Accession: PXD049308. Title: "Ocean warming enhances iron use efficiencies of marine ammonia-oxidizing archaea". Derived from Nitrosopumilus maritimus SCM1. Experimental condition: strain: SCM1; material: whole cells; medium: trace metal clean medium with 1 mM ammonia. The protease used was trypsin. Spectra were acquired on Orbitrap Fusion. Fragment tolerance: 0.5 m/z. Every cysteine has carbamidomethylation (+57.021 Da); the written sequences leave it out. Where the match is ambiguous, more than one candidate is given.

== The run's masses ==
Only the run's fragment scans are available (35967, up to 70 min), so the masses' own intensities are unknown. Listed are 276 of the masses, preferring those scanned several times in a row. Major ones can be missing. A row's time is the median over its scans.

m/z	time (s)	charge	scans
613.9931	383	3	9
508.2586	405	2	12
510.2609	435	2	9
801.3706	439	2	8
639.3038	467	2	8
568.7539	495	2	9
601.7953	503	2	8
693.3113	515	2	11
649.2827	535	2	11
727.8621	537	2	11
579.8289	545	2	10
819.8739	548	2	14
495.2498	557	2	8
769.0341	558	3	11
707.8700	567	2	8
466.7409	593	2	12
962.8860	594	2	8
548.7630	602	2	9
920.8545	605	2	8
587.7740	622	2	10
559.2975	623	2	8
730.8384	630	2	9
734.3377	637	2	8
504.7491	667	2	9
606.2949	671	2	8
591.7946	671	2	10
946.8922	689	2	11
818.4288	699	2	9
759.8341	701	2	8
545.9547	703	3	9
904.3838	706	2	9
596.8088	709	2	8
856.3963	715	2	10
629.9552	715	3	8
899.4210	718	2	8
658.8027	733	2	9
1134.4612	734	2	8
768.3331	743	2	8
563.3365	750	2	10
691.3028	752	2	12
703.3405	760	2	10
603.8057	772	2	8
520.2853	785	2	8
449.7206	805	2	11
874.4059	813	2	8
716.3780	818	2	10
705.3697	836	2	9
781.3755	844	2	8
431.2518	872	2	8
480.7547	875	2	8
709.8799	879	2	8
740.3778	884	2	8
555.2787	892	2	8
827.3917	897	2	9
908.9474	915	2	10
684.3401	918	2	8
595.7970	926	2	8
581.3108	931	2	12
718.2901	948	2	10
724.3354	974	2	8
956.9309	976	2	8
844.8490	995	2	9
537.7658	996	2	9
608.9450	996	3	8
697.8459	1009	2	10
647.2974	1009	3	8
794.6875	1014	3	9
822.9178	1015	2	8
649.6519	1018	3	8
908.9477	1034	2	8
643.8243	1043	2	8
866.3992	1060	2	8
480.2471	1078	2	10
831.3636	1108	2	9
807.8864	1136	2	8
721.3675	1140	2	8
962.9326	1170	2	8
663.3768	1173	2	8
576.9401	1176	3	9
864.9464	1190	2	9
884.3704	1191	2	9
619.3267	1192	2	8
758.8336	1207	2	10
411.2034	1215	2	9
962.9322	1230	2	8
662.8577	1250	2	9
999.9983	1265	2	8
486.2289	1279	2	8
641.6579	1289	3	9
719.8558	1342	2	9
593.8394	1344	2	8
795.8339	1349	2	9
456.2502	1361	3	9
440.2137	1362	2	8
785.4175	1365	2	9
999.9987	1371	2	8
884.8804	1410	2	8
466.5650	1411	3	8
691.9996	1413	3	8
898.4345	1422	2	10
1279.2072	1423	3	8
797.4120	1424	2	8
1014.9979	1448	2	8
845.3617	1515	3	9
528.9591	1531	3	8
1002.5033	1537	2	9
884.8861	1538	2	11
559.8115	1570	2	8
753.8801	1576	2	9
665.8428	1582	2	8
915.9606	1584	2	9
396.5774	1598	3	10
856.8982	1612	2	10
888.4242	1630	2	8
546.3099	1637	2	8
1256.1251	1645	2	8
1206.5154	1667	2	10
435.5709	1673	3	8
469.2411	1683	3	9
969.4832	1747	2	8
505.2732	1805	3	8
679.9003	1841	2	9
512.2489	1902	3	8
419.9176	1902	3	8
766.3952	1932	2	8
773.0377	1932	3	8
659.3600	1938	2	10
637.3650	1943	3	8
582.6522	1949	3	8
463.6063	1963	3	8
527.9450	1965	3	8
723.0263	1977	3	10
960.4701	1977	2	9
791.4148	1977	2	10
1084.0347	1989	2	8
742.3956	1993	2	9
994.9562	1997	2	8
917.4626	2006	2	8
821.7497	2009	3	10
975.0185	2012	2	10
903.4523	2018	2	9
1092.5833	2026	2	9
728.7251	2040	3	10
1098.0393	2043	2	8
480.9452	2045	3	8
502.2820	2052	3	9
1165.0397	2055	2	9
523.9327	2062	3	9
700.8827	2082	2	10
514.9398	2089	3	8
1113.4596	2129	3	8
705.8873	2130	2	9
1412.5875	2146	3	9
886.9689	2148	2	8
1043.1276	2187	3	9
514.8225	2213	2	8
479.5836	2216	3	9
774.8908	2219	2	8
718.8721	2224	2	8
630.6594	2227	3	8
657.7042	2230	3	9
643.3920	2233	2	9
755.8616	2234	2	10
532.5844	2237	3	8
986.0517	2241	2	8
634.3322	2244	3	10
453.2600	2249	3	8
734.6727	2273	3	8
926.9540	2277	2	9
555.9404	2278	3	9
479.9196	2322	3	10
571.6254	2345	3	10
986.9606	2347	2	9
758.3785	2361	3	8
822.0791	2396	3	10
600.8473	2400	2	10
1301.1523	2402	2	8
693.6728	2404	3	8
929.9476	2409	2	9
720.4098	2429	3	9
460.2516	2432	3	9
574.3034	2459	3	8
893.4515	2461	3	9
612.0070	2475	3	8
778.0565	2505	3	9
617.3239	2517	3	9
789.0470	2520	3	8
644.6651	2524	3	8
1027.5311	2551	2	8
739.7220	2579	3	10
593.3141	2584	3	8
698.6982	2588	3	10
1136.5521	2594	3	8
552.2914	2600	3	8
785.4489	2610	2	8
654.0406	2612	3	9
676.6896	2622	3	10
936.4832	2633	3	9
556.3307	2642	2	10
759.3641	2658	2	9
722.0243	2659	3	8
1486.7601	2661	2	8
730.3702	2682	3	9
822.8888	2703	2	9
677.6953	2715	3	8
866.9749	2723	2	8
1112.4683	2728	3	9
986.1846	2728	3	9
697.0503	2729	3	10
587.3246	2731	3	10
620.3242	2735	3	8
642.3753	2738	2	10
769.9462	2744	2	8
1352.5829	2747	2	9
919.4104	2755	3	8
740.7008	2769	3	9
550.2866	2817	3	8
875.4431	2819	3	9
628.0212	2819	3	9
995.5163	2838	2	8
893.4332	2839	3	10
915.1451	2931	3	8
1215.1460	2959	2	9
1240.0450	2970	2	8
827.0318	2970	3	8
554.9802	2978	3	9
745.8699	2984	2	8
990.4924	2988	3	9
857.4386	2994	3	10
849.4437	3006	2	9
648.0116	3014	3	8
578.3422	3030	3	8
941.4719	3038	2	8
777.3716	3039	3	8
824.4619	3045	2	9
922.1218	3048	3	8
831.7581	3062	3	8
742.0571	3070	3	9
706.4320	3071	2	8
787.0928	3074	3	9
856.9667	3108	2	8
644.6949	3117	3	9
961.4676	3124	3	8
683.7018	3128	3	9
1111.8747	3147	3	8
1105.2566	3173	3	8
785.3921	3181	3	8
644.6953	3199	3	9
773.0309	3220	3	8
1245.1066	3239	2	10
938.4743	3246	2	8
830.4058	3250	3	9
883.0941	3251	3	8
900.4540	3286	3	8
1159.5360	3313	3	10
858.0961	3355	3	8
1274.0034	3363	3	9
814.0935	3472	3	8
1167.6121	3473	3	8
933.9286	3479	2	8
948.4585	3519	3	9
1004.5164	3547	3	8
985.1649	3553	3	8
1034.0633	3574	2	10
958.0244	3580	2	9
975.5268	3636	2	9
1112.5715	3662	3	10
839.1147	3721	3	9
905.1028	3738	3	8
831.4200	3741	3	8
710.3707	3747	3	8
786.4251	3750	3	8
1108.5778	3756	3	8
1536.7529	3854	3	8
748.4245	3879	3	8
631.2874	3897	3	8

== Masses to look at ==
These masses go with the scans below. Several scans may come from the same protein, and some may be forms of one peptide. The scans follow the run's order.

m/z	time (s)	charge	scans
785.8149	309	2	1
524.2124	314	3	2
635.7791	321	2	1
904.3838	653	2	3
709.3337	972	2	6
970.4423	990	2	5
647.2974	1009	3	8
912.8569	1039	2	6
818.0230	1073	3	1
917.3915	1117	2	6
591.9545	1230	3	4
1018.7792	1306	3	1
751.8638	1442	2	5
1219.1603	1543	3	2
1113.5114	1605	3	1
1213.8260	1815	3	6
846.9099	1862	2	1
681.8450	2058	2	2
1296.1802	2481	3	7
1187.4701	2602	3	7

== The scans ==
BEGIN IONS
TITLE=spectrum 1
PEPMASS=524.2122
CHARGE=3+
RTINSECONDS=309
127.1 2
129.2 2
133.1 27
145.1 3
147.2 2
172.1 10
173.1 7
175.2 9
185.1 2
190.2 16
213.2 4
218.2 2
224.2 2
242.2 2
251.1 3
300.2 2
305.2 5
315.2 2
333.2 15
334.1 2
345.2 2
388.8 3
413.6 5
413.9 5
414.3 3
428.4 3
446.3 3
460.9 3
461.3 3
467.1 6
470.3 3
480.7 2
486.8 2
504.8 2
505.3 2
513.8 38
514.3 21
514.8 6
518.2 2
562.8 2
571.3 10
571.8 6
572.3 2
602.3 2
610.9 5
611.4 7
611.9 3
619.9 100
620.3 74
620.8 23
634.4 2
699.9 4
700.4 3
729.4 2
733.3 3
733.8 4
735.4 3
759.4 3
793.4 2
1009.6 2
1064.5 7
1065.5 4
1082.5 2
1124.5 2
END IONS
Ranking:
1. DGCPDSYGTGDRDR - 0.99
Marked peaks:
* 175.2 = y1
* 446.3 = y3
* 388.8 = y7^2+
* 470.3 = y8^2+
* 513.8 = y9^2+
* 571.3 = y10^2+
* 619.9 = y11^2+
* 699.9 = y12^2+
* 333.2 = b3
* 759.4 = y7-NH3
* 145.1 = a2
* 305.2 = a3

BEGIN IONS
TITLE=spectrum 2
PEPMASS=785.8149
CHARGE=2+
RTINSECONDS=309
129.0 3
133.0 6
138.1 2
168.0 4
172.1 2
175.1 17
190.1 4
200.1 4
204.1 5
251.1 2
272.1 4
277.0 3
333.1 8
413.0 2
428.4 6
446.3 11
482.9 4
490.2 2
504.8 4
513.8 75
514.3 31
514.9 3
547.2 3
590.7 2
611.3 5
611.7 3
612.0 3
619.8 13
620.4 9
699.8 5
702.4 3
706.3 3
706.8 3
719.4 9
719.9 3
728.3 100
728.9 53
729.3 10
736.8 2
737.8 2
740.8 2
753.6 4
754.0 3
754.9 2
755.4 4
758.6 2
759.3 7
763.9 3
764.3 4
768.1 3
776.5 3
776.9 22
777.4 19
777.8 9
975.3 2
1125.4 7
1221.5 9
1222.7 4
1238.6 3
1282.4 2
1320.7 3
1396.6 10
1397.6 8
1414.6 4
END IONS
Same neutral mass as scan 1, at another charge and at about the same time. Shared peaks include that scan's b3, y1, y3, y9^2+, y11^2+ and y12^2+.
Ranking:
1. DGCPDSYGTGDRDR - 0.99
Marked peaks:
* 175.1 = y1
* 446.3 = y3
* 719.4 = y6
* 776.5 = y7
* 513.8 = y9^2+
* 1238.6 = y11
* 619.8 = y11^2+
* 699.8 = y12^2+
* 728.3 = y13^2+
* 333.1 = b3
* 1125.4 = b11
* 1396.6 = b13
* 272.1 = y2-H2O
* 702.4 = y6-NH3
* 759.3 = y7-NH3
* 1221.5 = y11-NH3
* 776.9 = precursor-H2O^2+
* 1222.7 = y11-NH3 isotope
* 1397.6 = b13 isotope

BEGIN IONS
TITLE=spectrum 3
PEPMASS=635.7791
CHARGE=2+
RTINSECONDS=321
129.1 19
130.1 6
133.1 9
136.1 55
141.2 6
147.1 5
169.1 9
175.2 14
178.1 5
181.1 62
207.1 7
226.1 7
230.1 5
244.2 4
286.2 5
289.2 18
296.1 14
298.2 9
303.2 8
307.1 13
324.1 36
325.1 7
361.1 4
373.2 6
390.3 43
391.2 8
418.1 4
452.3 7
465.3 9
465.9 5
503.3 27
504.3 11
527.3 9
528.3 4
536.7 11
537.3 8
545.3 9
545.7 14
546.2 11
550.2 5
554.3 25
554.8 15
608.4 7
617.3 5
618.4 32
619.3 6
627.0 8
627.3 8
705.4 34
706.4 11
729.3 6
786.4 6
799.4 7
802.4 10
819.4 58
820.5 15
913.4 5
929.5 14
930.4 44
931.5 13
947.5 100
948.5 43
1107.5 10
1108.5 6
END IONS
Ranking:
1. YCQNSDISQR - 0.99
Marked peaks:
* 175.2 = y1
* 303.2 = y2
* 390.3 = y3
* 503.3 = y4
* 618.4 = y5
* 705.4 = y6
* 819.4 = y7
* 947.5 = y8
* 1107.5 = y9
* 554.3 = y9^2+
* 324.1 = b2
* 452.3 = b3
* 286.2 = y2-NH3
* 373.2 = y3-NH3
* 802.4 = y7-NH3
* 929.5 = y8-H2O
* 930.4 = y8-NH3
* 465.3 = y8-H2O^2+
* 545.3 = y9-H2O^2+
* 296.1 = a2
* 627.0 = precursor-H2O^2+
* 391.2 = y3 isotope
* 504.3 = y4 isotope
* 619.3 = y5 isotope
* 706.4 = y6 isotope
* 820.5 = y7 isotope
* 931.5 = y8-NH3 isotope
* 948.5 = y8 isotope
* 1108.5 = y9 isotope

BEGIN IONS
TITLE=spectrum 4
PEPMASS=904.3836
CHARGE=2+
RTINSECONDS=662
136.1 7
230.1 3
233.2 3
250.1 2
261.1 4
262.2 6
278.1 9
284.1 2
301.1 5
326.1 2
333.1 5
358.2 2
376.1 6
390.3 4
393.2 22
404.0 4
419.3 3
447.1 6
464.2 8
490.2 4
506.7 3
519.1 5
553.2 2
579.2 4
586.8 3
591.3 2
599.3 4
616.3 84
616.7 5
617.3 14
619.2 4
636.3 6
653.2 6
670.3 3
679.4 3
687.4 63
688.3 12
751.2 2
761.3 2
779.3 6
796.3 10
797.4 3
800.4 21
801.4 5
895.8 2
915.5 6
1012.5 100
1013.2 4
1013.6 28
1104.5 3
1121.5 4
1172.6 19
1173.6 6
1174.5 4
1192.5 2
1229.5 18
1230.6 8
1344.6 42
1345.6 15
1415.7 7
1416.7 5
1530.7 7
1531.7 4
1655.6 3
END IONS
Ranking:
1. YNDADGCPDIAPEQSR - 0.99
Marked peaks:
* 262.2 = y2
* 390.3 = y3
* 519.1 = y4
* 616.3 = y5
* 687.4 = y6
* 800.4 = y7
* 915.5 = y8
* 1012.5 = y9
* 506.7 = y9^2+
* 1172.6 = y10
* 586.8 = y10^2+
* 1229.5 = y11
* 1344.6 = y12
* 1415.7 = y13
* 1530.7 = y14
* 278.1 = b2
* 393.2 = b3
* 464.2 = b4
* 579.2 = b5
* 636.3 = b6
* 796.3 = b7
* 1121.5 = b10
* 1192.5 = b11
* 599.3 = y5-NH3
* 670.3 = y6-NH3
* 261.1 = b2-NH3
* 376.1 = b3-NH3
* 447.1 = b4-NH3
* 619.2 = b6-NH3
* 779.3 = b7-NH3
* 1104.5 = b10-NH3
* 250.1 = a2
* 688.3 = y6 isotope
* 797.4 = b7 isotope
* 801.4 = y7 isotope
* 1173.6 = y10 isotope
* 1230.6 = y11 isotope
* 1345.6 = y12 isotope
* 1416.7 = y13 isotope
* 1531.7 = y14 isotope

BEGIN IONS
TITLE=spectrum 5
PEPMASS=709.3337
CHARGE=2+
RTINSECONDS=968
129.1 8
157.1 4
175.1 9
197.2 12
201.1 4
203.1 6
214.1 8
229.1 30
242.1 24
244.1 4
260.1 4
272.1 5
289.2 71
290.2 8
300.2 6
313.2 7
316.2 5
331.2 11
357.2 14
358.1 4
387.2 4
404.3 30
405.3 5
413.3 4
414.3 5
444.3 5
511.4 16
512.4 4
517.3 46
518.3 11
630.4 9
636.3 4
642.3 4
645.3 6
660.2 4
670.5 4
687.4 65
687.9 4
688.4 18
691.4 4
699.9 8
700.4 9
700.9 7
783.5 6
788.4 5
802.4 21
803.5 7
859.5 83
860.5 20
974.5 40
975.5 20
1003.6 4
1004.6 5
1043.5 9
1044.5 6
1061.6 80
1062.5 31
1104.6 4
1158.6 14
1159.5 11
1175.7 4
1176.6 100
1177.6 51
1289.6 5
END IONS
Ranking:
1. GAIDSDGDGIIDNR - 0.99
Marked peaks:
* 175.1 = y1
* 289.2 = y2
* 404.3 = y3
* 517.3 = y4
* 630.4 = y5
* 687.4 = y6
* 802.4 = y7
* 859.5 = y8
* 974.5 = y9
* 1061.6 = y10
* 1176.6 = y11
* 1289.6 = y12
* 645.3 = y12^2+
* 129.1 = b2
* 242.1 = b3
* 357.2 = b4
* 444.3 = b5
* 788.4 = b9
* 157.1 = y1-H2O
* 272.1 = y2-NH3
* 387.2 = y3-NH3
* 670.5 = y6-NH3
* 1043.5 = y10-H2O
* 1158.6 = y11-H2O
* 636.3 = y12-H2O^2+
* 214.1 = a3
* 700.4 = precursor-H2O^2+
* 358.1 = b4 isotope
* 405.3 = y3 isotope
* 518.3 = y4 isotope
* 803.5 = y7 isotope
* 860.5 = y8 isotope
* 975.5 = y9 isotope
* 1062.5 = y10 isotope
* 1177.6 = y11 isotope

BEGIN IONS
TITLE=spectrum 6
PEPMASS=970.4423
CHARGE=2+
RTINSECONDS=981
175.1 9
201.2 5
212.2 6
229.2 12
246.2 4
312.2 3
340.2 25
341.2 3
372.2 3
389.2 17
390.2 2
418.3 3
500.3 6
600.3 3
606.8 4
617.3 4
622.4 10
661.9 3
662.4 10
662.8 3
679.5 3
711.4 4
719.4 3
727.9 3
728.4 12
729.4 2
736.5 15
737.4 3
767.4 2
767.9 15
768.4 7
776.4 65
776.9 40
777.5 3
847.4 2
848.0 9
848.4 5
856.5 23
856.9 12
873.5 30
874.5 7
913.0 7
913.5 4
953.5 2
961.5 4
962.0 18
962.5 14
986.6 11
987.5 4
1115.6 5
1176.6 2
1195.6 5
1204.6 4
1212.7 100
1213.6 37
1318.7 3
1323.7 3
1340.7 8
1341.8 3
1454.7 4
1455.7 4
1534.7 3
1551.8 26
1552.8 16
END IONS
Ranking:
1. DLCPNQPEIHNGFQDR - 0.99
Marked peaks:
* 175.1 = y1
* 418.3 = y3
* 622.4 = y5
* 736.5 = y6
* 873.5 = y7
* 986.6 = y8
* 1115.6 = y9
* 1212.7 = y10
* 606.8 = y10^2+
* 1340.7 = y11
* 1454.7 = y12
* 727.9 = y12^2+
* 1551.8 = y13
* 776.4 = y13^2+
* 913.0 = y15^2+
* 229.2 = b2
* 389.2 = b3
* 600.3 = b5
* 728.4 = b6
* 1204.6 = b10
* 1318.7 = b11
* 719.4 = y6-NH3
* 1195.6 = y10-NH3
* 1323.7 = y11-NH3
* 661.9 = y11-H2O^2+
* 1534.7 = y13-NH3
* 767.4 = y13-H2O^2+
* 847.4 = y14-H2O^2+
* 212.2 = b2-NH3
* 372.2 = b3-NH3
* 711.4 = b6-NH3
* 201.2 = a2
* 1176.6 = a10
* 856.5 = y7-NH3 or y14^2+
* 961.5 = precursor-H2O^2+
* 390.2 = b3 isotope
* 729.4 = b6 isotope
* 737.4 = y6 isotope
* 874.5 = y7 isotope
* 987.5 = y8 isotope
* 1213.6 = y10 isotope
* 1341.8 = y11 isotope
* 1455.7 = y12 isotope
* 1552.8 = y13 isotope

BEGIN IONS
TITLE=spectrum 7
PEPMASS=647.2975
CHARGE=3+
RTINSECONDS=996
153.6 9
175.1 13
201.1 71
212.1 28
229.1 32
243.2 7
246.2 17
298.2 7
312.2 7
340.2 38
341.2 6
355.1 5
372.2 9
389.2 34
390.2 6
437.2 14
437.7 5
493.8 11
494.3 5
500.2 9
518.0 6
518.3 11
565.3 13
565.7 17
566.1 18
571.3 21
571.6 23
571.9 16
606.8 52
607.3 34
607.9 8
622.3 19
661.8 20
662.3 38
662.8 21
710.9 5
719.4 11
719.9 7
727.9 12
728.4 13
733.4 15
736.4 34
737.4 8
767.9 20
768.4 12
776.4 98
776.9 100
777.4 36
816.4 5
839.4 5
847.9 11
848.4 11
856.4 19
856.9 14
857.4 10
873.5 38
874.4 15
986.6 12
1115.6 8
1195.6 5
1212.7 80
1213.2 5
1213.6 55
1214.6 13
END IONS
Same neutral mass as scan 6, in a different charge state and at about the same time. Shared peaks include that scan's y6, y7, y8, y9, y10, y10^2+, y12^2+ and y13^2+.
Ranking:
1. DLCPNQPEIHNGFQDR - 0.99
Marked peaks:
* 175.1 = y1
* 565.3 = y4
* 622.3 = y5
* 736.4 = y6
* 873.5 = y7
* 437.2 = y7^2+
* 986.6 = y8
* 493.8 = y8^2+
* 1115.6 = y9
* 1212.7 = y10
* 606.8 = y10^2+
* 727.9 = y12^2+
* 776.4 = y13^2+
* 518.3 = y13^3+
* 571.6 = y14^3+
* 229.1 = b2
* 389.2 = b3
* 728.4 = b6
* 1195.6 = y10-NH3
* 661.8 = y11-H2O^2+
* 201.1 = a2
* 856.4 = y14^2+ or y7-NH3
* 390.2 = b3 isotope
* 737.4 = y6 isotope
* 874.4 = y7 isotope

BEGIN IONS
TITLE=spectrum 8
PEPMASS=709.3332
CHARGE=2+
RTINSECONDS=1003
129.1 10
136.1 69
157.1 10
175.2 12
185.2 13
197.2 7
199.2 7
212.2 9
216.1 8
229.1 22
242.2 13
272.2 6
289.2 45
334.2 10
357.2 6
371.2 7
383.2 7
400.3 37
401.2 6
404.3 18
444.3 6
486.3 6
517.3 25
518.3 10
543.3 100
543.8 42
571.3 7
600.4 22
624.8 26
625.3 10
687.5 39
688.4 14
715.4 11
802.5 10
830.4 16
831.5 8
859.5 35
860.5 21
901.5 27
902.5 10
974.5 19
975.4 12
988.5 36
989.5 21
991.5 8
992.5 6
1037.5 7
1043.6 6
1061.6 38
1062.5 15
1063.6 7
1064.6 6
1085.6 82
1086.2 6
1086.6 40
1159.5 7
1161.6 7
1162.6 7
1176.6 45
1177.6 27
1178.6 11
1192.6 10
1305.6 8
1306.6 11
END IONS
Same precursor as scan 5. Shared peaks include that scan's y3, y4, y6, y7, y8, y9, y10 and y11.
Ranking:
1. GAIDSDGDGIIDNR - 0.99
Marked peaks:
* 175.2 = y1
* 289.2 = y2
* 404.3 = y3
* 517.3 = y4
* 687.5 = y6
* 802.5 = y7
* 859.5 = y8
* 974.5 = y9
* 1061.6 = y10
* 1176.6 = y11
* 129.1 = b2
* 242.2 = b3
* 357.2 = b4
* 444.3 = b5
* 901.5 = b10
* 157.1 = y1-H2O
* 272.2 = y2-NH3
* 1043.6 = y10-H2O
* 1159.5 = y11-NH3
* 518.3 = y4 isotope
* 688.4 = y6 isotope
* 860.5 = y8 isotope
* 902.5 = b10 isotope
* 975.4 = y9 isotope
* 1062.5 = y10 isotope
* 1177.6 = y11 isotope

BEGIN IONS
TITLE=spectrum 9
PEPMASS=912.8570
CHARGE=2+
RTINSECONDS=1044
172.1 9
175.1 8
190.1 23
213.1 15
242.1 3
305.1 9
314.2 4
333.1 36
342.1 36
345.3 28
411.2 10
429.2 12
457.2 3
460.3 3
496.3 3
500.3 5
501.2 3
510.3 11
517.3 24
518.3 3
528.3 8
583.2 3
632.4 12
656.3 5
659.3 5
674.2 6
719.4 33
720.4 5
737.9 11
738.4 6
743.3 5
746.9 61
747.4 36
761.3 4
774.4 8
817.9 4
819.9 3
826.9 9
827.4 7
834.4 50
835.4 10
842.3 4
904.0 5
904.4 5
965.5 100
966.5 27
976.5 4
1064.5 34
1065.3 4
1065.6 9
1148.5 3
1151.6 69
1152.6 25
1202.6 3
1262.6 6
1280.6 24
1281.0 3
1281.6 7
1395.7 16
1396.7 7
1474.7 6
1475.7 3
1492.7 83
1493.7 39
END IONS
Ranking:
1. DGCPDESVMDSDGDGIR - 0.99
Marked peaks:
* 175.1 = y1
* 345.3 = y3
* 460.3 = y4
* 517.3 = y5
* 632.4 = y6
* 719.4 = y7
* 834.4 = y8
* 965.5 = y9
* 1064.5 = y10
* 1151.6 = y11
* 1280.6 = y12
* 1395.7 = y13
* 1492.7 = y14
* 746.9 = y14^2+
* 826.9 = y15^2+
* 333.1 = b3
* 674.2 = b6
* 761.3 = b7
* 500.3 = y5-NH3
* 1262.6 = y12-H2O
* 1474.7 = y14-H2O
* 737.9 = y14-H2O^2+
* 817.9 = y15-H2O^2+
* 656.3 = b6-H2O
* 743.3 = b7-H2O
* 842.3 = b8-H2O
* 305.1 = a3
* 904.0 = precursor-H2O^2+
* 518.3 = y5 isotope
* 720.4 = y7 isotope
* 835.4 = y8 isotope
* 966.5 = y9 isotope
* 1152.6 = y11 isotope
* 1396.7 = y13 isotope
* 1493.7 = y14 isotope

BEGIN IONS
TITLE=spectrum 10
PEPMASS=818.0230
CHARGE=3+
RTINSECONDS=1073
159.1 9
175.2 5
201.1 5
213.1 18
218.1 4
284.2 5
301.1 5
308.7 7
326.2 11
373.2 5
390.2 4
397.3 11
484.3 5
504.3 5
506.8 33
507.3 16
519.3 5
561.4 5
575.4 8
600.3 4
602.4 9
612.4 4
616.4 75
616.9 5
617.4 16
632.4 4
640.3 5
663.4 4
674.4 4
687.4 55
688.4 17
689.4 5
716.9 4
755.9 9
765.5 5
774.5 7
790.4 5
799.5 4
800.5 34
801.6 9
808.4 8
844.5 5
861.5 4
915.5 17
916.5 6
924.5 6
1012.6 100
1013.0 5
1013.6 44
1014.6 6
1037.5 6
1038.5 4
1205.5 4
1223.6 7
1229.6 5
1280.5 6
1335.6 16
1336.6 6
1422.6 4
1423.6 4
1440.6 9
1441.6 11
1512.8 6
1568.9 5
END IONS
Relative to scan 4, this peptide measures about 644.29 Da heavier. Shared peaks include that scan's y4, y5, y6, y7, y8, y9, y9^2+ and y11. Shifted by that mass: scan 4's b3 to 1037.5 (b8 here), b5 to 1223.6 (b10 here), b6 to 1280.5 (b11 here), b7 to 1440.6 (b12 here).
Ranking:
1. ESWNKYNDADGCPDIAPEQSR - 0.99
Marked peaks:
* 175.2 = y1
* 390.2 = y3
* 519.3 = y4
* 616.4 = y5
* 308.7 = y5^2+
* 687.4 = y6
* 800.5 = y7
* 915.5 = y8
* 1012.6 = y9
* 506.8 = y9^2+
* 1229.6 = y11
* 808.4 = b6
* 1037.5 = b8
* 1223.6 = b10
* 612.4 = b10^2+
* 1280.5 = b11
* 1440.6 = b12
* 373.2 = y3-NH3
* 790.4 = b6-H2O
* 1205.5 = b10-H2O
* 1422.6 = b12-H2O
* 1423.6 = b12-NH3
* 159.1 = imm(W)
* 688.4 = y6 isotope
* 801.6 = y7 isotope
* 916.5 = y8 isotope
* 1038.5 = b8 isotope

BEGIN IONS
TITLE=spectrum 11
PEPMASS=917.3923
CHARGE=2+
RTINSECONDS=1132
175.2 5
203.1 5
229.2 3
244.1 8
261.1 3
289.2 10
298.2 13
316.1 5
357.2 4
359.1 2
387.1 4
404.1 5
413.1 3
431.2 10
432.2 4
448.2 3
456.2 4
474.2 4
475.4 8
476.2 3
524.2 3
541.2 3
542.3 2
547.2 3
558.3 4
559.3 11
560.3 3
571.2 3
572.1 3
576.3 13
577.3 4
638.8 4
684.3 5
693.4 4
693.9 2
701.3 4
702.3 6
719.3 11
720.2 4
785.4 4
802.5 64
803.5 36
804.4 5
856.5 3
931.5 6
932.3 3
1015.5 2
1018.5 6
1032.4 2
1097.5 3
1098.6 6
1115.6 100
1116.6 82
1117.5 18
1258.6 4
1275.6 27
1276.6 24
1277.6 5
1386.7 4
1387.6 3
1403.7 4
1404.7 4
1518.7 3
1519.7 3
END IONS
Ranking:
1. DSLDQCPSEPETWNR - 0.99
Marked peaks:
* 289.2 = y2
* 475.4 = y3
* 576.3 = y4
* 802.5 = y6
* 931.5 = y7
* 1018.5 = y8
* 1115.6 = y9
* 1275.6 = y10
* 1403.7 = y11
* 1518.7 = y12
* 203.1 = b2
* 316.1 = b3
* 431.2 = b4
* 559.3 = b5
* 719.3 = b6
* 1032.4 = b9
* 785.4 = y6-NH3
* 1097.5 = y9-H2O
* 1098.6 = y9-NH3
* 1386.7 = y11-NH3
* 298.2 = b3-H2O
* 413.1 = b4-H2O
* 541.2 = b5-H2O
* 701.3 = b6-H2O
* 1015.5 = b9-NH3
* 432.2 = b4 isotope
* 476.2 = y3 isotope
* 560.3 = b5 isotope
* 577.3 = y4 isotope
* 720.2 = b6 isotope
* 803.5 = y6 isotope
* 932.3 = y7 isotope
* 1116.6 = y9 isotope
* 1276.6 = y10 isotope
* 1387.6 = y11-NH3 isotope
* 1404.7 = y11 isotope
* 1519.7 = y12 isotope

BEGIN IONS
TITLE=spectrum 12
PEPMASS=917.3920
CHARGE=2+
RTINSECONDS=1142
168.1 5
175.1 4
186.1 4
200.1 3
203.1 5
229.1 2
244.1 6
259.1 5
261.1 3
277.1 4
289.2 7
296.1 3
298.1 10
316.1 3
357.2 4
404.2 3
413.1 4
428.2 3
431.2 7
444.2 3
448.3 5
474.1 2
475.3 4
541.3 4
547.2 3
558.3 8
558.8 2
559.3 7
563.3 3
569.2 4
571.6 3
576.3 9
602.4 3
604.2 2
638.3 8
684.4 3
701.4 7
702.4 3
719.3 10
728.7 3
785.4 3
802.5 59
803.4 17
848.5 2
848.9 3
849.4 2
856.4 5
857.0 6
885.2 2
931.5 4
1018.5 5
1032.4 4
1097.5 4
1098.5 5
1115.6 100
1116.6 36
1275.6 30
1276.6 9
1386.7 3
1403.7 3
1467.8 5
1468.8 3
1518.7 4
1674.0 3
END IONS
The same precursor as scan 11 and at about the same time. The peaks in common include that scan's y4, y6, y7, y8, y9, y10, y11 and y12.
Ranking:
1. DSLDQCPSEPETWNR - 0.99
Marked peaks:
* 289.2 = y2
* 475.3 = y3
* 576.3 = y4
* 802.5 = y6
* 931.5 = y7
* 1018.5 = y8
* 1115.6 = y9
* 1275.6 = y10
* 638.3 = y10^2+
* 1403.7 = y11
* 1518.7 = y12
* 203.1 = b2
* 316.1 = b3
* 431.2 = b4
* 719.3 = b6
* 1032.4 = b9
* 785.4 = y6-NH3
* 1097.5 = y9-H2O
* 1098.5 = y9-NH3
* 1386.7 = y11-NH3
* 186.1 = b2-NH3
* 298.1 = b3-H2O
* 413.1 = b4-H2O
* 541.3 = b5-H2O
* 701.4 = b6-H2O
* 803.4 = y6 isotope
* 1116.6 = y9 isotope
* 1276.6 = y10 isotope

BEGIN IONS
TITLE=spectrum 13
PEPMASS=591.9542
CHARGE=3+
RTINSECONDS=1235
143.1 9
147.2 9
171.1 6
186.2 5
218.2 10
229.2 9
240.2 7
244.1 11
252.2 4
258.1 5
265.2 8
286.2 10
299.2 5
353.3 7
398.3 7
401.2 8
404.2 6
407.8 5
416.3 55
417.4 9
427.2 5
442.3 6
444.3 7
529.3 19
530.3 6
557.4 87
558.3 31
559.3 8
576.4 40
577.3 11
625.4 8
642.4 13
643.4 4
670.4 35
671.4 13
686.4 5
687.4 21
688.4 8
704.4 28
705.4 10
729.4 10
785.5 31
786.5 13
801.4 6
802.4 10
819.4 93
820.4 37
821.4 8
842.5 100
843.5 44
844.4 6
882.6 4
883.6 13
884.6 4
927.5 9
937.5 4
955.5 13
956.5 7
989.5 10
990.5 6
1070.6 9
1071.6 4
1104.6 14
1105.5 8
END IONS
Ranking:
1. DRDGIIDGLDQCPTAK - 0.99
Marked peaks:
* 147.2 = y1
* 218.2 = y2
* 416.3 = y4
* 576.4 = y5
* 704.4 = y6
* 819.4 = y7
* 989.5 = y9
* 1104.6 = y10
* 444.3 = b4
* 557.4 = b5
* 670.4 = b6
* 785.5 = b7
* 842.5 = b8
* 955.5 = b9
* 1070.6 = b10
* 398.3 = y4-H2O
* 686.4 = y6-H2O
* 687.4 = y6-NH3
* 801.4 = y7-H2O
* 802.4 = y7-NH3
* 427.2 = b4-NH3
* 937.5 = b9-H2O
* 244.1 = a2
* 529.3 = a5
* 642.4 = a6
* 417.4 = y4 isotope
* 558.3 = b5 isotope
* 577.3 = y5 isotope
* 671.4 = b6 isotope
* 688.4 = y6-NH3 isotope
* 705.4 = y6 isotope
* 786.5 = b7 isotope
* 820.4 = y7 isotope
* 843.5 = b8 isotope
* 956.5 = b9 isotope
* 990.5 = y9 isotope
* 1071.6 = b10 isotope
* 1105.5 = y10 isotope

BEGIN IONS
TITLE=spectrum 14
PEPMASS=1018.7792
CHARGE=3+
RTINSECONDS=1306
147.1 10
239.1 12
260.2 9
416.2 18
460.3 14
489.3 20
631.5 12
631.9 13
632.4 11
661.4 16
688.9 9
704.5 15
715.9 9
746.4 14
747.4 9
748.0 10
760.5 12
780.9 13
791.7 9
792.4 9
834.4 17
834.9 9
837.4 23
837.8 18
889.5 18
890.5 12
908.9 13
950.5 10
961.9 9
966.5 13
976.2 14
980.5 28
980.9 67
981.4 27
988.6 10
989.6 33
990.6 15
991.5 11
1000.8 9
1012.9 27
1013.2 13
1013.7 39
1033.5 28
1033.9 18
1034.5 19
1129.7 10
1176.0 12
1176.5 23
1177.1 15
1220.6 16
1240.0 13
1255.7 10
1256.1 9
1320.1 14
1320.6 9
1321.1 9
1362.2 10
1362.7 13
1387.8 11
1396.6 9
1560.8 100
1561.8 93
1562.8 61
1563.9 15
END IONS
Compared with scan 13, the neutral mass is about 1280.47 Da heavier. Shared peaks include scan 13's y1, y4, y6 and y9.
Ranking:
1. DGCPDSYGTGDRDRDGIIDGLDQCPTAK - 0.90
Marked peaks:
* 147.1 = y1
* 416.2 = y4
* 704.5 = y6
* 989.6 = y9
* 1387.8 = y13
* 1255.7 = y23^2+
* 837.8 = y23^3+
* 961.9 = y26^3+
* 980.9 = y27^3+
* 1396.6 = b13
* 976.2 = b18^2+
* 1033.5 = b19^2+
* 1176.0 = b22^2+
* 1240.0 = b23^2+
* 1320.1 = b24^2+
* 834.4 = b15^2+ or b8-H2O
* 1012.9 = precursor-H2O^3+
* 990.6 = y9 isotope

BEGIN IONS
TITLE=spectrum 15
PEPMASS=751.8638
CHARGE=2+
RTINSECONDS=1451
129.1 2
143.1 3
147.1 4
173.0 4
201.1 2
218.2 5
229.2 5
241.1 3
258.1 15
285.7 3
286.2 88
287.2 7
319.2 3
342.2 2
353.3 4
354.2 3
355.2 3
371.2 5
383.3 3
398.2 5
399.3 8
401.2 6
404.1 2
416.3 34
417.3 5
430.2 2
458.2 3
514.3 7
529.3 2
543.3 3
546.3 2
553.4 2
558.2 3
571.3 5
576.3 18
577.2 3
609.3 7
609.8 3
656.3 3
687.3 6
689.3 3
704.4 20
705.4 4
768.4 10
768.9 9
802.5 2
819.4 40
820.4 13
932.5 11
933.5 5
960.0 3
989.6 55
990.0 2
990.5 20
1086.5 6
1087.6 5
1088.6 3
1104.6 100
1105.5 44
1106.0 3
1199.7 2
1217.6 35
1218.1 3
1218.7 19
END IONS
Against scan 13, the neutral mass is about 271.13 Da lighter. Shared peaks include scan 13's y1, y2, y4, y5, y6, y7, y9 and y10. Shifted by that mass: scan 13's b4 to 173.0 (b2 here), b5 to 286.2 (b3 here), b7 to 514.3 (b5 here), b8 to 571.3 (b6 here).
Ranking:
1. DGIIDGLDQCPTAK - 0.99
Marked peaks:
* 147.1 = y1
* 218.2 = y2
* 319.2 = y3
* 416.3 = y4
* 576.3 = y5
* 704.4 = y6
* 819.4 = y7
* 932.5 = y8
* 989.6 = y9
* 1104.6 = y10
* 1217.6 = y11
* 609.3 = y11^2+
* 173.0 = b2
* 286.2 = b3
* 514.3 = b5
* 571.3 = b6
* 129.1 = y1-H2O
* 201.1 = y2-NH3
* 398.2 = y4-H2O
* 687.3 = y6-NH3
* 802.5 = y7-NH3
* 1086.5 = y10-H2O
* 1199.7 = y11-H2O
* 553.4 = b6-H2O
* 258.1 = a3
* 371.2 = a4
* 543.3 = a6
* 417.3 = y4 isotope
* 577.2 = y5 isotope
* 705.4 = y6 isotope
* 820.4 = y7 isotope
* 933.5 = y8 isotope
* 1105.5 = y10 isotope

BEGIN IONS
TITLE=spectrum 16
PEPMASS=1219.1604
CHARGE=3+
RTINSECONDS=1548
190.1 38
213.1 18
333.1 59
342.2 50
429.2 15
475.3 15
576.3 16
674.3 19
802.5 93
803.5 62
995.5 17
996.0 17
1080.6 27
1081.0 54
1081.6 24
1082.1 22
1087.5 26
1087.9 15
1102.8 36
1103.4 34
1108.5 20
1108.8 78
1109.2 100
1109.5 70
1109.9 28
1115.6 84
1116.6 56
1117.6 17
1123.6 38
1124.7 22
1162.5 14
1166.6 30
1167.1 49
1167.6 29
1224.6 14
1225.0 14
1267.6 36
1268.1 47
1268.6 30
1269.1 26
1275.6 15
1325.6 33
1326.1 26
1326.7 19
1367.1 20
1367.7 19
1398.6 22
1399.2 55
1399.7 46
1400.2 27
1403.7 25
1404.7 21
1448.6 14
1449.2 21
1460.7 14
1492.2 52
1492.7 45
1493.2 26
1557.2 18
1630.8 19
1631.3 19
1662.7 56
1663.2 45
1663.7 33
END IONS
Relative to scan 11, the neutral mass is about 1821.69 Da heavier. The peaks in common include scan 11's y3, y4, y6, y9, y10 and y11.
Ranking:
1. DGCPDESVM(ox)DSDGDGIRDSLDQCPSEPETWNR - 0.90
Marked peaks:
* 475.3 = y3
* 576.3 = y4
* 802.5 = y6
* 1115.6 = y9
* 1275.6 = y10
* 1403.7 = y11
* 995.5 = y16^2+
* 1080.6 = y18^2+
* 1166.6 = y20^2+
* 1267.6 = y22^2+
* 1398.6 = y24^2+
* 1108.8 = y29^3+
* 333.1 = b3
* 674.3 = b6
* 803.5 = y6 isotope
* 1116.6 = y9 isotope
* 1404.7 = y11 isotope

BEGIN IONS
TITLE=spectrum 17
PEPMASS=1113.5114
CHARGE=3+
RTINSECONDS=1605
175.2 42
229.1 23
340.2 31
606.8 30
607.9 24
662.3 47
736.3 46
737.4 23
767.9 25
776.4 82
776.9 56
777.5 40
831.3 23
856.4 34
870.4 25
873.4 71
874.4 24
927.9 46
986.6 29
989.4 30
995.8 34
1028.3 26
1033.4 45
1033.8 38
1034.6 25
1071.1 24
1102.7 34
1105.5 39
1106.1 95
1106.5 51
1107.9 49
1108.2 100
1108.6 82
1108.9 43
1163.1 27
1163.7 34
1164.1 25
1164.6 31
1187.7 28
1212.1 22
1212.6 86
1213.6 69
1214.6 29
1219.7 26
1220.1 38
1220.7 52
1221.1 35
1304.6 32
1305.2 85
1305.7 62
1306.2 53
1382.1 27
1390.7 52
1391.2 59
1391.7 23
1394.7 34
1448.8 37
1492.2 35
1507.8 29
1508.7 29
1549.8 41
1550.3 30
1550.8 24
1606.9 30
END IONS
Against scan 7, the neutral mass is about 1398.64 Da heavier. Recurring here: that scan's y1, y6, y7, y8, y10 and y10^2+.
Ranking:
1. GAIDSDGDGIIDNRDLCPNQPEIHNGFQDR - 0.90
Marked peaks:
* 175.2 = y1
* 736.3 = y6
* 873.4 = y7
* 986.6 = y8
* 1212.6 = y10
* 606.8 = y10^2+
* 1105.5 = y18^2+
* 1163.1 = y19^2+
* 1219.7 = y20^2+
* 1304.6 = y22^2+
* 870.4 = y22^3+
* 1390.7 = y24^2+
* 1033.4 = y27^3+
* 1071.1 = y28^3+
* 856.4 = y14^2+ or y7-NH3
* 1382.1 = y24-H2O^2+ or y24-NH3^2+
* 1107.9 = precursor-H2O^3+
* 737.4 = y6 isotope
* 874.4 = y7 isotope
* 1213.6 = y10 isotope

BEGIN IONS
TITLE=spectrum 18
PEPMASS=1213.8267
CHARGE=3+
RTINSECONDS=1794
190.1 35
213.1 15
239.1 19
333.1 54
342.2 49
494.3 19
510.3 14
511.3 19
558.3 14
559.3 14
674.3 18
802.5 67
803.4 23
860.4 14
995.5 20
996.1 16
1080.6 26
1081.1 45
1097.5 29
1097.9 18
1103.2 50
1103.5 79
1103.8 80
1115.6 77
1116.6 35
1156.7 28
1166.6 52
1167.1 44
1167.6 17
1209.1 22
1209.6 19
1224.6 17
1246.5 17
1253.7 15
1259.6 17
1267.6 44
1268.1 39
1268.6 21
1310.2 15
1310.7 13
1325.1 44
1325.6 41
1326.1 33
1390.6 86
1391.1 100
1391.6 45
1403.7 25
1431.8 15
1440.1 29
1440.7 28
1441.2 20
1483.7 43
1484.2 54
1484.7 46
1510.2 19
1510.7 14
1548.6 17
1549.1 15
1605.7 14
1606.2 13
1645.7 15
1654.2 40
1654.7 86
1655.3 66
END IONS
Against scan 16, this peptide measures about 16.00 Da lighter. Recurring here: that scan's b6, y6, y9, y11, y16^2+, y18^2+, y20^2+ and y22^2+. Moved by the same mass, divided by the ion's charge: that scan's y24^2+ to 1390.6, y29^3+ to 1103.5.
Ranking:
1. DGCPDESVMDSDGDGIRDSLDQCPSEPETWNR - 0.90
Marked peaks:
* 802.5 = y6
* 1115.6 = y9
* 1403.7 = y11
* 995.5 = y16^2+
* 1080.6 = y18^2+
* 1166.6 = y20^2+
* 1267.6 = y22^2+
* 1325.1 = y23^2+
* 1390.6 = y24^2+
* 1440.1 = y25^2+
* 1483.7 = y26^2+
* 1548.6 = y27^2+
* 1605.7 = y28^2+
* 1654.2 = y29^2+
* 1103.5 = y29^3+
* 1156.7 = y30^3+
* 333.1 = b3
* 674.3 = b6
* 860.4 = b8
* 559.3 = y4-NH3
* 558.3 = y4-H2O or y9^2+
* 1097.5 = y9-H2O or y29-H2O^3+
* 803.4 = y6 isotope
* 1116.6 = y9 isotope

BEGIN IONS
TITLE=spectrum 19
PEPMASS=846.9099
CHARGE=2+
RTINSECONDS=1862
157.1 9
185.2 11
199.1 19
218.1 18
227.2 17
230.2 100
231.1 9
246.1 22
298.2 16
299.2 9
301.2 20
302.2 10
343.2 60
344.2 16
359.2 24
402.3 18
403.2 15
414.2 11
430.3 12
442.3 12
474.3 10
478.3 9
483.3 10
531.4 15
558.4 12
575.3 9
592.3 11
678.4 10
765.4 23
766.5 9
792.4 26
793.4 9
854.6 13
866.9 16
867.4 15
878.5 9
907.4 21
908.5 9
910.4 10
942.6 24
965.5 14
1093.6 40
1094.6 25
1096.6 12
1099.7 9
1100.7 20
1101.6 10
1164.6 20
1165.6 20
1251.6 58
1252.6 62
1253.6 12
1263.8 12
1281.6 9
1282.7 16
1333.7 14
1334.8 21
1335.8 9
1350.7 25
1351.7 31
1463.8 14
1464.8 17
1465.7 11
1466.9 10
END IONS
Ranking:
1. TQLVSAWDSLNDSEK - 0.99
Marked peaks:
* 478.3 = y4
* 592.3 = y5
* 792.4 = y7
* 907.4 = y8
* 1093.6 = y9
* 1164.6 = y10
* 1251.6 = y11
* 1350.7 = y12
* 1463.8 = y13
* 230.2 = b2
* 343.2 = b3
* 442.3 = b4
* 793.4 = y7 isotope
* 908.5 = y8 isotope
* 1094.6 = y9 isotope

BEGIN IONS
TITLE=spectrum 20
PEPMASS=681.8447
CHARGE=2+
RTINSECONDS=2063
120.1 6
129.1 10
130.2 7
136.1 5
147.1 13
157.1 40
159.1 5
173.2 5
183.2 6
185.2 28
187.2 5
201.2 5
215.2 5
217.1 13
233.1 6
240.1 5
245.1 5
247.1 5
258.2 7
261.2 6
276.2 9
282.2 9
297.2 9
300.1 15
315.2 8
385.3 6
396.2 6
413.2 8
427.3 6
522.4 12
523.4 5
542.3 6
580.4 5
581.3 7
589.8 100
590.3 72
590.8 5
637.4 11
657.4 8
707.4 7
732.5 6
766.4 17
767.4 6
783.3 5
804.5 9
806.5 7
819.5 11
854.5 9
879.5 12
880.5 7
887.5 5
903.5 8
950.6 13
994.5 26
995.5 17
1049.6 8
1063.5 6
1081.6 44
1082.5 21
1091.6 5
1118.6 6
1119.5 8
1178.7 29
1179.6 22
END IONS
Ranking:
1. AIPSDIEDFVEK - 0.99
Marked peaks:
* 147.1 = y1
* 276.2 = y2
* 522.4 = y4
* 637.4 = y5
* 766.4 = y6
* 879.5 = y7
* 994.5 = y8
* 1081.6 = y9
* 1178.7 = y10
* 589.8 = y10^2+
* 185.2 = b2
* 282.2 = b3
* 129.1 = y1-H2O
* 258.2 = y2-H2O
* 1063.5 = y9-H2O
* 580.4 = b6-NH3
* 157.1 = a2
* 120.1 = imm(F)
* 523.4 = y4 isotope
* 767.4 = y6 isotope
* 880.5 = y7 isotope
* 995.5 = y8 isotope
* 1082.5 = y9 isotope
* 1179.6 = y10 isotope

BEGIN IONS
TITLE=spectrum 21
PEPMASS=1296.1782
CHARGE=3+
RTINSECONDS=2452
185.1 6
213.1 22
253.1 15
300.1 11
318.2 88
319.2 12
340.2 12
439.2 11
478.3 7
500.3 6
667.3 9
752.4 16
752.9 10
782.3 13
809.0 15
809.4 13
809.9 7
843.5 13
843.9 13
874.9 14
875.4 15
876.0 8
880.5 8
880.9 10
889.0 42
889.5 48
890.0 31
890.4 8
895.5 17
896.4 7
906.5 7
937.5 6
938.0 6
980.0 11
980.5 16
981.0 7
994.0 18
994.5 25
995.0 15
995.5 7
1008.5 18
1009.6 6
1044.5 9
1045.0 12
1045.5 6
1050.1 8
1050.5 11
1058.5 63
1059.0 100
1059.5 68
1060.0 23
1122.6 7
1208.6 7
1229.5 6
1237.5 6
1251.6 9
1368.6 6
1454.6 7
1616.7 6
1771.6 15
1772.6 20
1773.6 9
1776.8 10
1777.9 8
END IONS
Ranking:
1. HDADLDDIINEHDLCPLEPEDYDGDNDTDGCPDS - 0.99
Marked peaks:
* 318.2 = y3
* 478.3 = y4
* 1771.6 = y16
* 253.1 = b2
* 439.2 = b4
* 667.3 = b6
* 782.3 = b7
* 895.5 = b8
* 1008.5 = b9
* 1122.6 = b10
* 1251.6 = b11
* 752.4 = b13^2+
* 1616.7 = b14
* 809.0 = b14^2+
* 1776.8 = b15
* 889.0 = b15^2+
* 937.5 = b16^2+
* 994.0 = b17^2+
* 1058.5 = b18^2+
* 300.1 = y3-H2O
* 980.5 = y9 or a9
* 896.4 = b8 isotope
* 1009.6 = b9 isotope
* 1772.6 = y16 isotope
* 1777.9 = b15 isotope

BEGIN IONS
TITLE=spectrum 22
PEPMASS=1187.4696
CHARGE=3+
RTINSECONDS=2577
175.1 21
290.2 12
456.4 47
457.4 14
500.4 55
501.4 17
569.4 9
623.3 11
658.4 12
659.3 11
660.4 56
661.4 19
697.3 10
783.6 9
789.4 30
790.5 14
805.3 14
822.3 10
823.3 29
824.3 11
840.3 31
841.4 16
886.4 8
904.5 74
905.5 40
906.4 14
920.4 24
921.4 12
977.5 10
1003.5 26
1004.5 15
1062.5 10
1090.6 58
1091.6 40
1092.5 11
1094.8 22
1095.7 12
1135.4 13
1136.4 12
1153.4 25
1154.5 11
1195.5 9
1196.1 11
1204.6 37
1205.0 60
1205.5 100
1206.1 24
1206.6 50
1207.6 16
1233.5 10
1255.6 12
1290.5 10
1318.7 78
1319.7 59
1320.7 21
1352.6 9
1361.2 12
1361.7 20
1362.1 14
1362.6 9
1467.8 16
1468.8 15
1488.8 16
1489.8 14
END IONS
Ranking:
1. YNDDDGCPDTPGEGDSDFDGILDSVDECPLDR - 0.90
Marked peaks:
* 175.1 = y1
* 290.2 = y2
* 500.4 = y4
* 660.4 = y5
* 789.4 = y6
* 904.5 = y7
* 1003.5 = y8
* 1090.6 = y9
* 1205.5 = y10
* 1318.7 = y11
* 1488.8 = y13
* 1204.6 = y22^2+
* 1361.2 = y25^2+
* 623.3 = b5
* 840.3 = b7
* 1153.4 = b10
* 886.4 = y7-H2O
* 1195.5 = y22-H2O^2+
* 822.3 = b7-H2O
* 823.3 = b7-NH3
* 920.4 = b8-NH3
* 1135.4 = b10-H2O
* 1233.5 = b11-NH3
* 1290.5 = b12-NH3
* 501.4 = y4 isotope
* 661.4 = y5 isotope
* 790.5 = y6 isotope
* 824.3 = b7-NH3 isotope
* 841.4 = b7 isotope
* 905.5 = y7 isotope
* 921.4 = b8-NH3 isotope
* 1004.5 = y8 isotope
* 1091.6 = y9 isotope
* 1154.5 = b10 isotope
* 1319.7 = y11 isotope
* 1489.8 = y13 isotope

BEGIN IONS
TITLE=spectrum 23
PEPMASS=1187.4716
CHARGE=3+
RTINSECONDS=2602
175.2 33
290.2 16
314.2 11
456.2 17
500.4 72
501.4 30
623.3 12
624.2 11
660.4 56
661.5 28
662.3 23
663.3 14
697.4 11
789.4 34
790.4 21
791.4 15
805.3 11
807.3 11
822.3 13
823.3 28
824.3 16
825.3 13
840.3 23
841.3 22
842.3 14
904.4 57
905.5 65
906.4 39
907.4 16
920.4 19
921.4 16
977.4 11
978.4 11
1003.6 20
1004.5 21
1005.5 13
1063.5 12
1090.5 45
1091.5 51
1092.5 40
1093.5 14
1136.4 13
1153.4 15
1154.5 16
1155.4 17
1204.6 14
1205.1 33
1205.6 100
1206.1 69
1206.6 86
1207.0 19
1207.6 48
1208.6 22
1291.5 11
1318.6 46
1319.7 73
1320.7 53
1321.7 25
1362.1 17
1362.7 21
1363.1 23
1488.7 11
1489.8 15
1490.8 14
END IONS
Same precursor as scan 22 and at about the same time. Shared peaks include scan 22's y6, y7, y8, y9, y10, y11, y13 and y22^2+.
Ranking:
1. YNDDDGCPDTPGEGDSDFDGILDSVDECPLDR - 0.99
Marked peaks:
* 175.2 = y1
* 290.2 = y2
* 500.4 = y4
* 660.4 = y5
* 789.4 = y6
* 904.4 = y7
* 1003.6 = y8
* 1090.5 = y9
* 1205.6 = y10
* 1318.6 = y11
* 1488.7 = y13
* 977.4 = y17^2+
* 1063.5 = y19^2+
* 1204.6 = y22^2+
* 623.3 = b5
* 840.3 = b7
* 1153.4 = b10
* 822.3 = b7-H2O
* 823.3 = b7-NH3
* 920.4 = b8-NH3
* 1136.4 = b10-NH3
* 501.4 = y4 isotope
* 661.5 = y5 isotope
* 790.4 = y6 isotope
* 824.3 = b7-NH3 isotope

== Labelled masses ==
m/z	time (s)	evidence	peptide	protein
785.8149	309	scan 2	DGCPDSYGTGDRDR	AAA ATPase containing von Willebrand factor type A (VWA) domain (A9A4X0)
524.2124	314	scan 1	DGCPDSYGTGDRDR	AAA ATPase containing von Willebrand factor type A (VWA) domain (A9A4X0)
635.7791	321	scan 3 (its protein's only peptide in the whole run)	YCQNSDISQR	Radical SAM domain protein (A9A2Y5) (rests on one peptide)
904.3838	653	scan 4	YNDADGCPDIAPEQSR	AAA ATPase containing von Willebrand factor type A (VWA) domain (A9A4X0)
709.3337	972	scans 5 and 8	GAIDSDGDGIIDNR	AAA ATPase containing von Willebrand factor type A (VWA) domain (A9A4X0)
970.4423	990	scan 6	DLCPNQPEIHNGFQDR	AAA ATPase containing von Willebrand factor type A (VWA) domain (A9A4X0)
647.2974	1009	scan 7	DLCPNQPEIHNGFQDR	AAA ATPase containing von Willebrand factor type A (VWA) domain (A9A4X0)
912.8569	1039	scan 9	DGCPDESVMDSDGDGIR	AAA ATPase containing von Willebrand factor type A (VWA) domain (A9A4X0)
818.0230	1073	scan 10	ESWNKYNDADGCPDIAPEQSR	AAA ATPase containing von Willebrand factor type A (VWA) domain (A9A4X0)
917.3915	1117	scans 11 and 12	DSLDQCPSEPETWNR	AAA ATPase containing von Willebrand factor type A (VWA) domain (A9A4X0)
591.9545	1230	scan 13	DRDGIIDGLDQCPTAK	AAA ATPase containing von Willebrand factor type A (VWA) domain (A9A4X0)
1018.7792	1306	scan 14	DGCPDSYGTGDRDRDGIIDGLDQCPTAK	AAA ATPase containing von Willebrand factor type A (VWA) domain (A9A4X0)
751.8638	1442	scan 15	DGIIDGLDQCPTAK	AAA ATPase containing von Willebrand factor type A (VWA) domain (A9A4X0)
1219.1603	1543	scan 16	DGCPDESVM(ox)DSDGDGIRDSLDQCPSEPETWNR	AAA ATPase containing von Willebrand factor type A (VWA) domain (A9A4X0)
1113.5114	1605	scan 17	GAIDSDGDGIIDNRDLCPNQPEIHNGFQDR	AAA ATPase containing von Willebrand factor type A (VWA) domain (A9A4X0)
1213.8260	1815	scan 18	DGCPDESVMDSDGDGIRDSLDQCPSEPETWNR	AAA ATPase containing von Willebrand factor type A (VWA) domain (A9A4X0)
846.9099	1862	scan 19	TQLVSAWDSLNDSEK	Uncharacterized protein (A9A290)
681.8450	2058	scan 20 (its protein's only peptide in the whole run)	AIPSDIEDFVEK	Uncharacterized protein (A9A508) (rests on one peptide)
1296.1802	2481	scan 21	HDADLDDIINEHDLCPLEPEDYDGDNDTDGCPDS	AAA ATPase containing von Willebrand factor type A (VWA) domain (A9A4X0)
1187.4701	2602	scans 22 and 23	YNDDDGCPDTPGEGDSDFDGILDSVDECPLDR	AAA ATPase containing von Willebrand factor type A (VWA) domain (A9A4X0)

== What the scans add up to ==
- Scans 1, 2, 4, 5, 6, 7, 8, 9, 10, 11, 12, 13, 14, 15, 16, 17, 18, 21, 22 and 23: 14 peptides of AAA ATPase containing von Willebrand factor type A (VWA) domain (Nmar_1528, A9A4X0). These scans cover residues 327-384, 434-497, 736-756 and 759-792 of its 792 residues.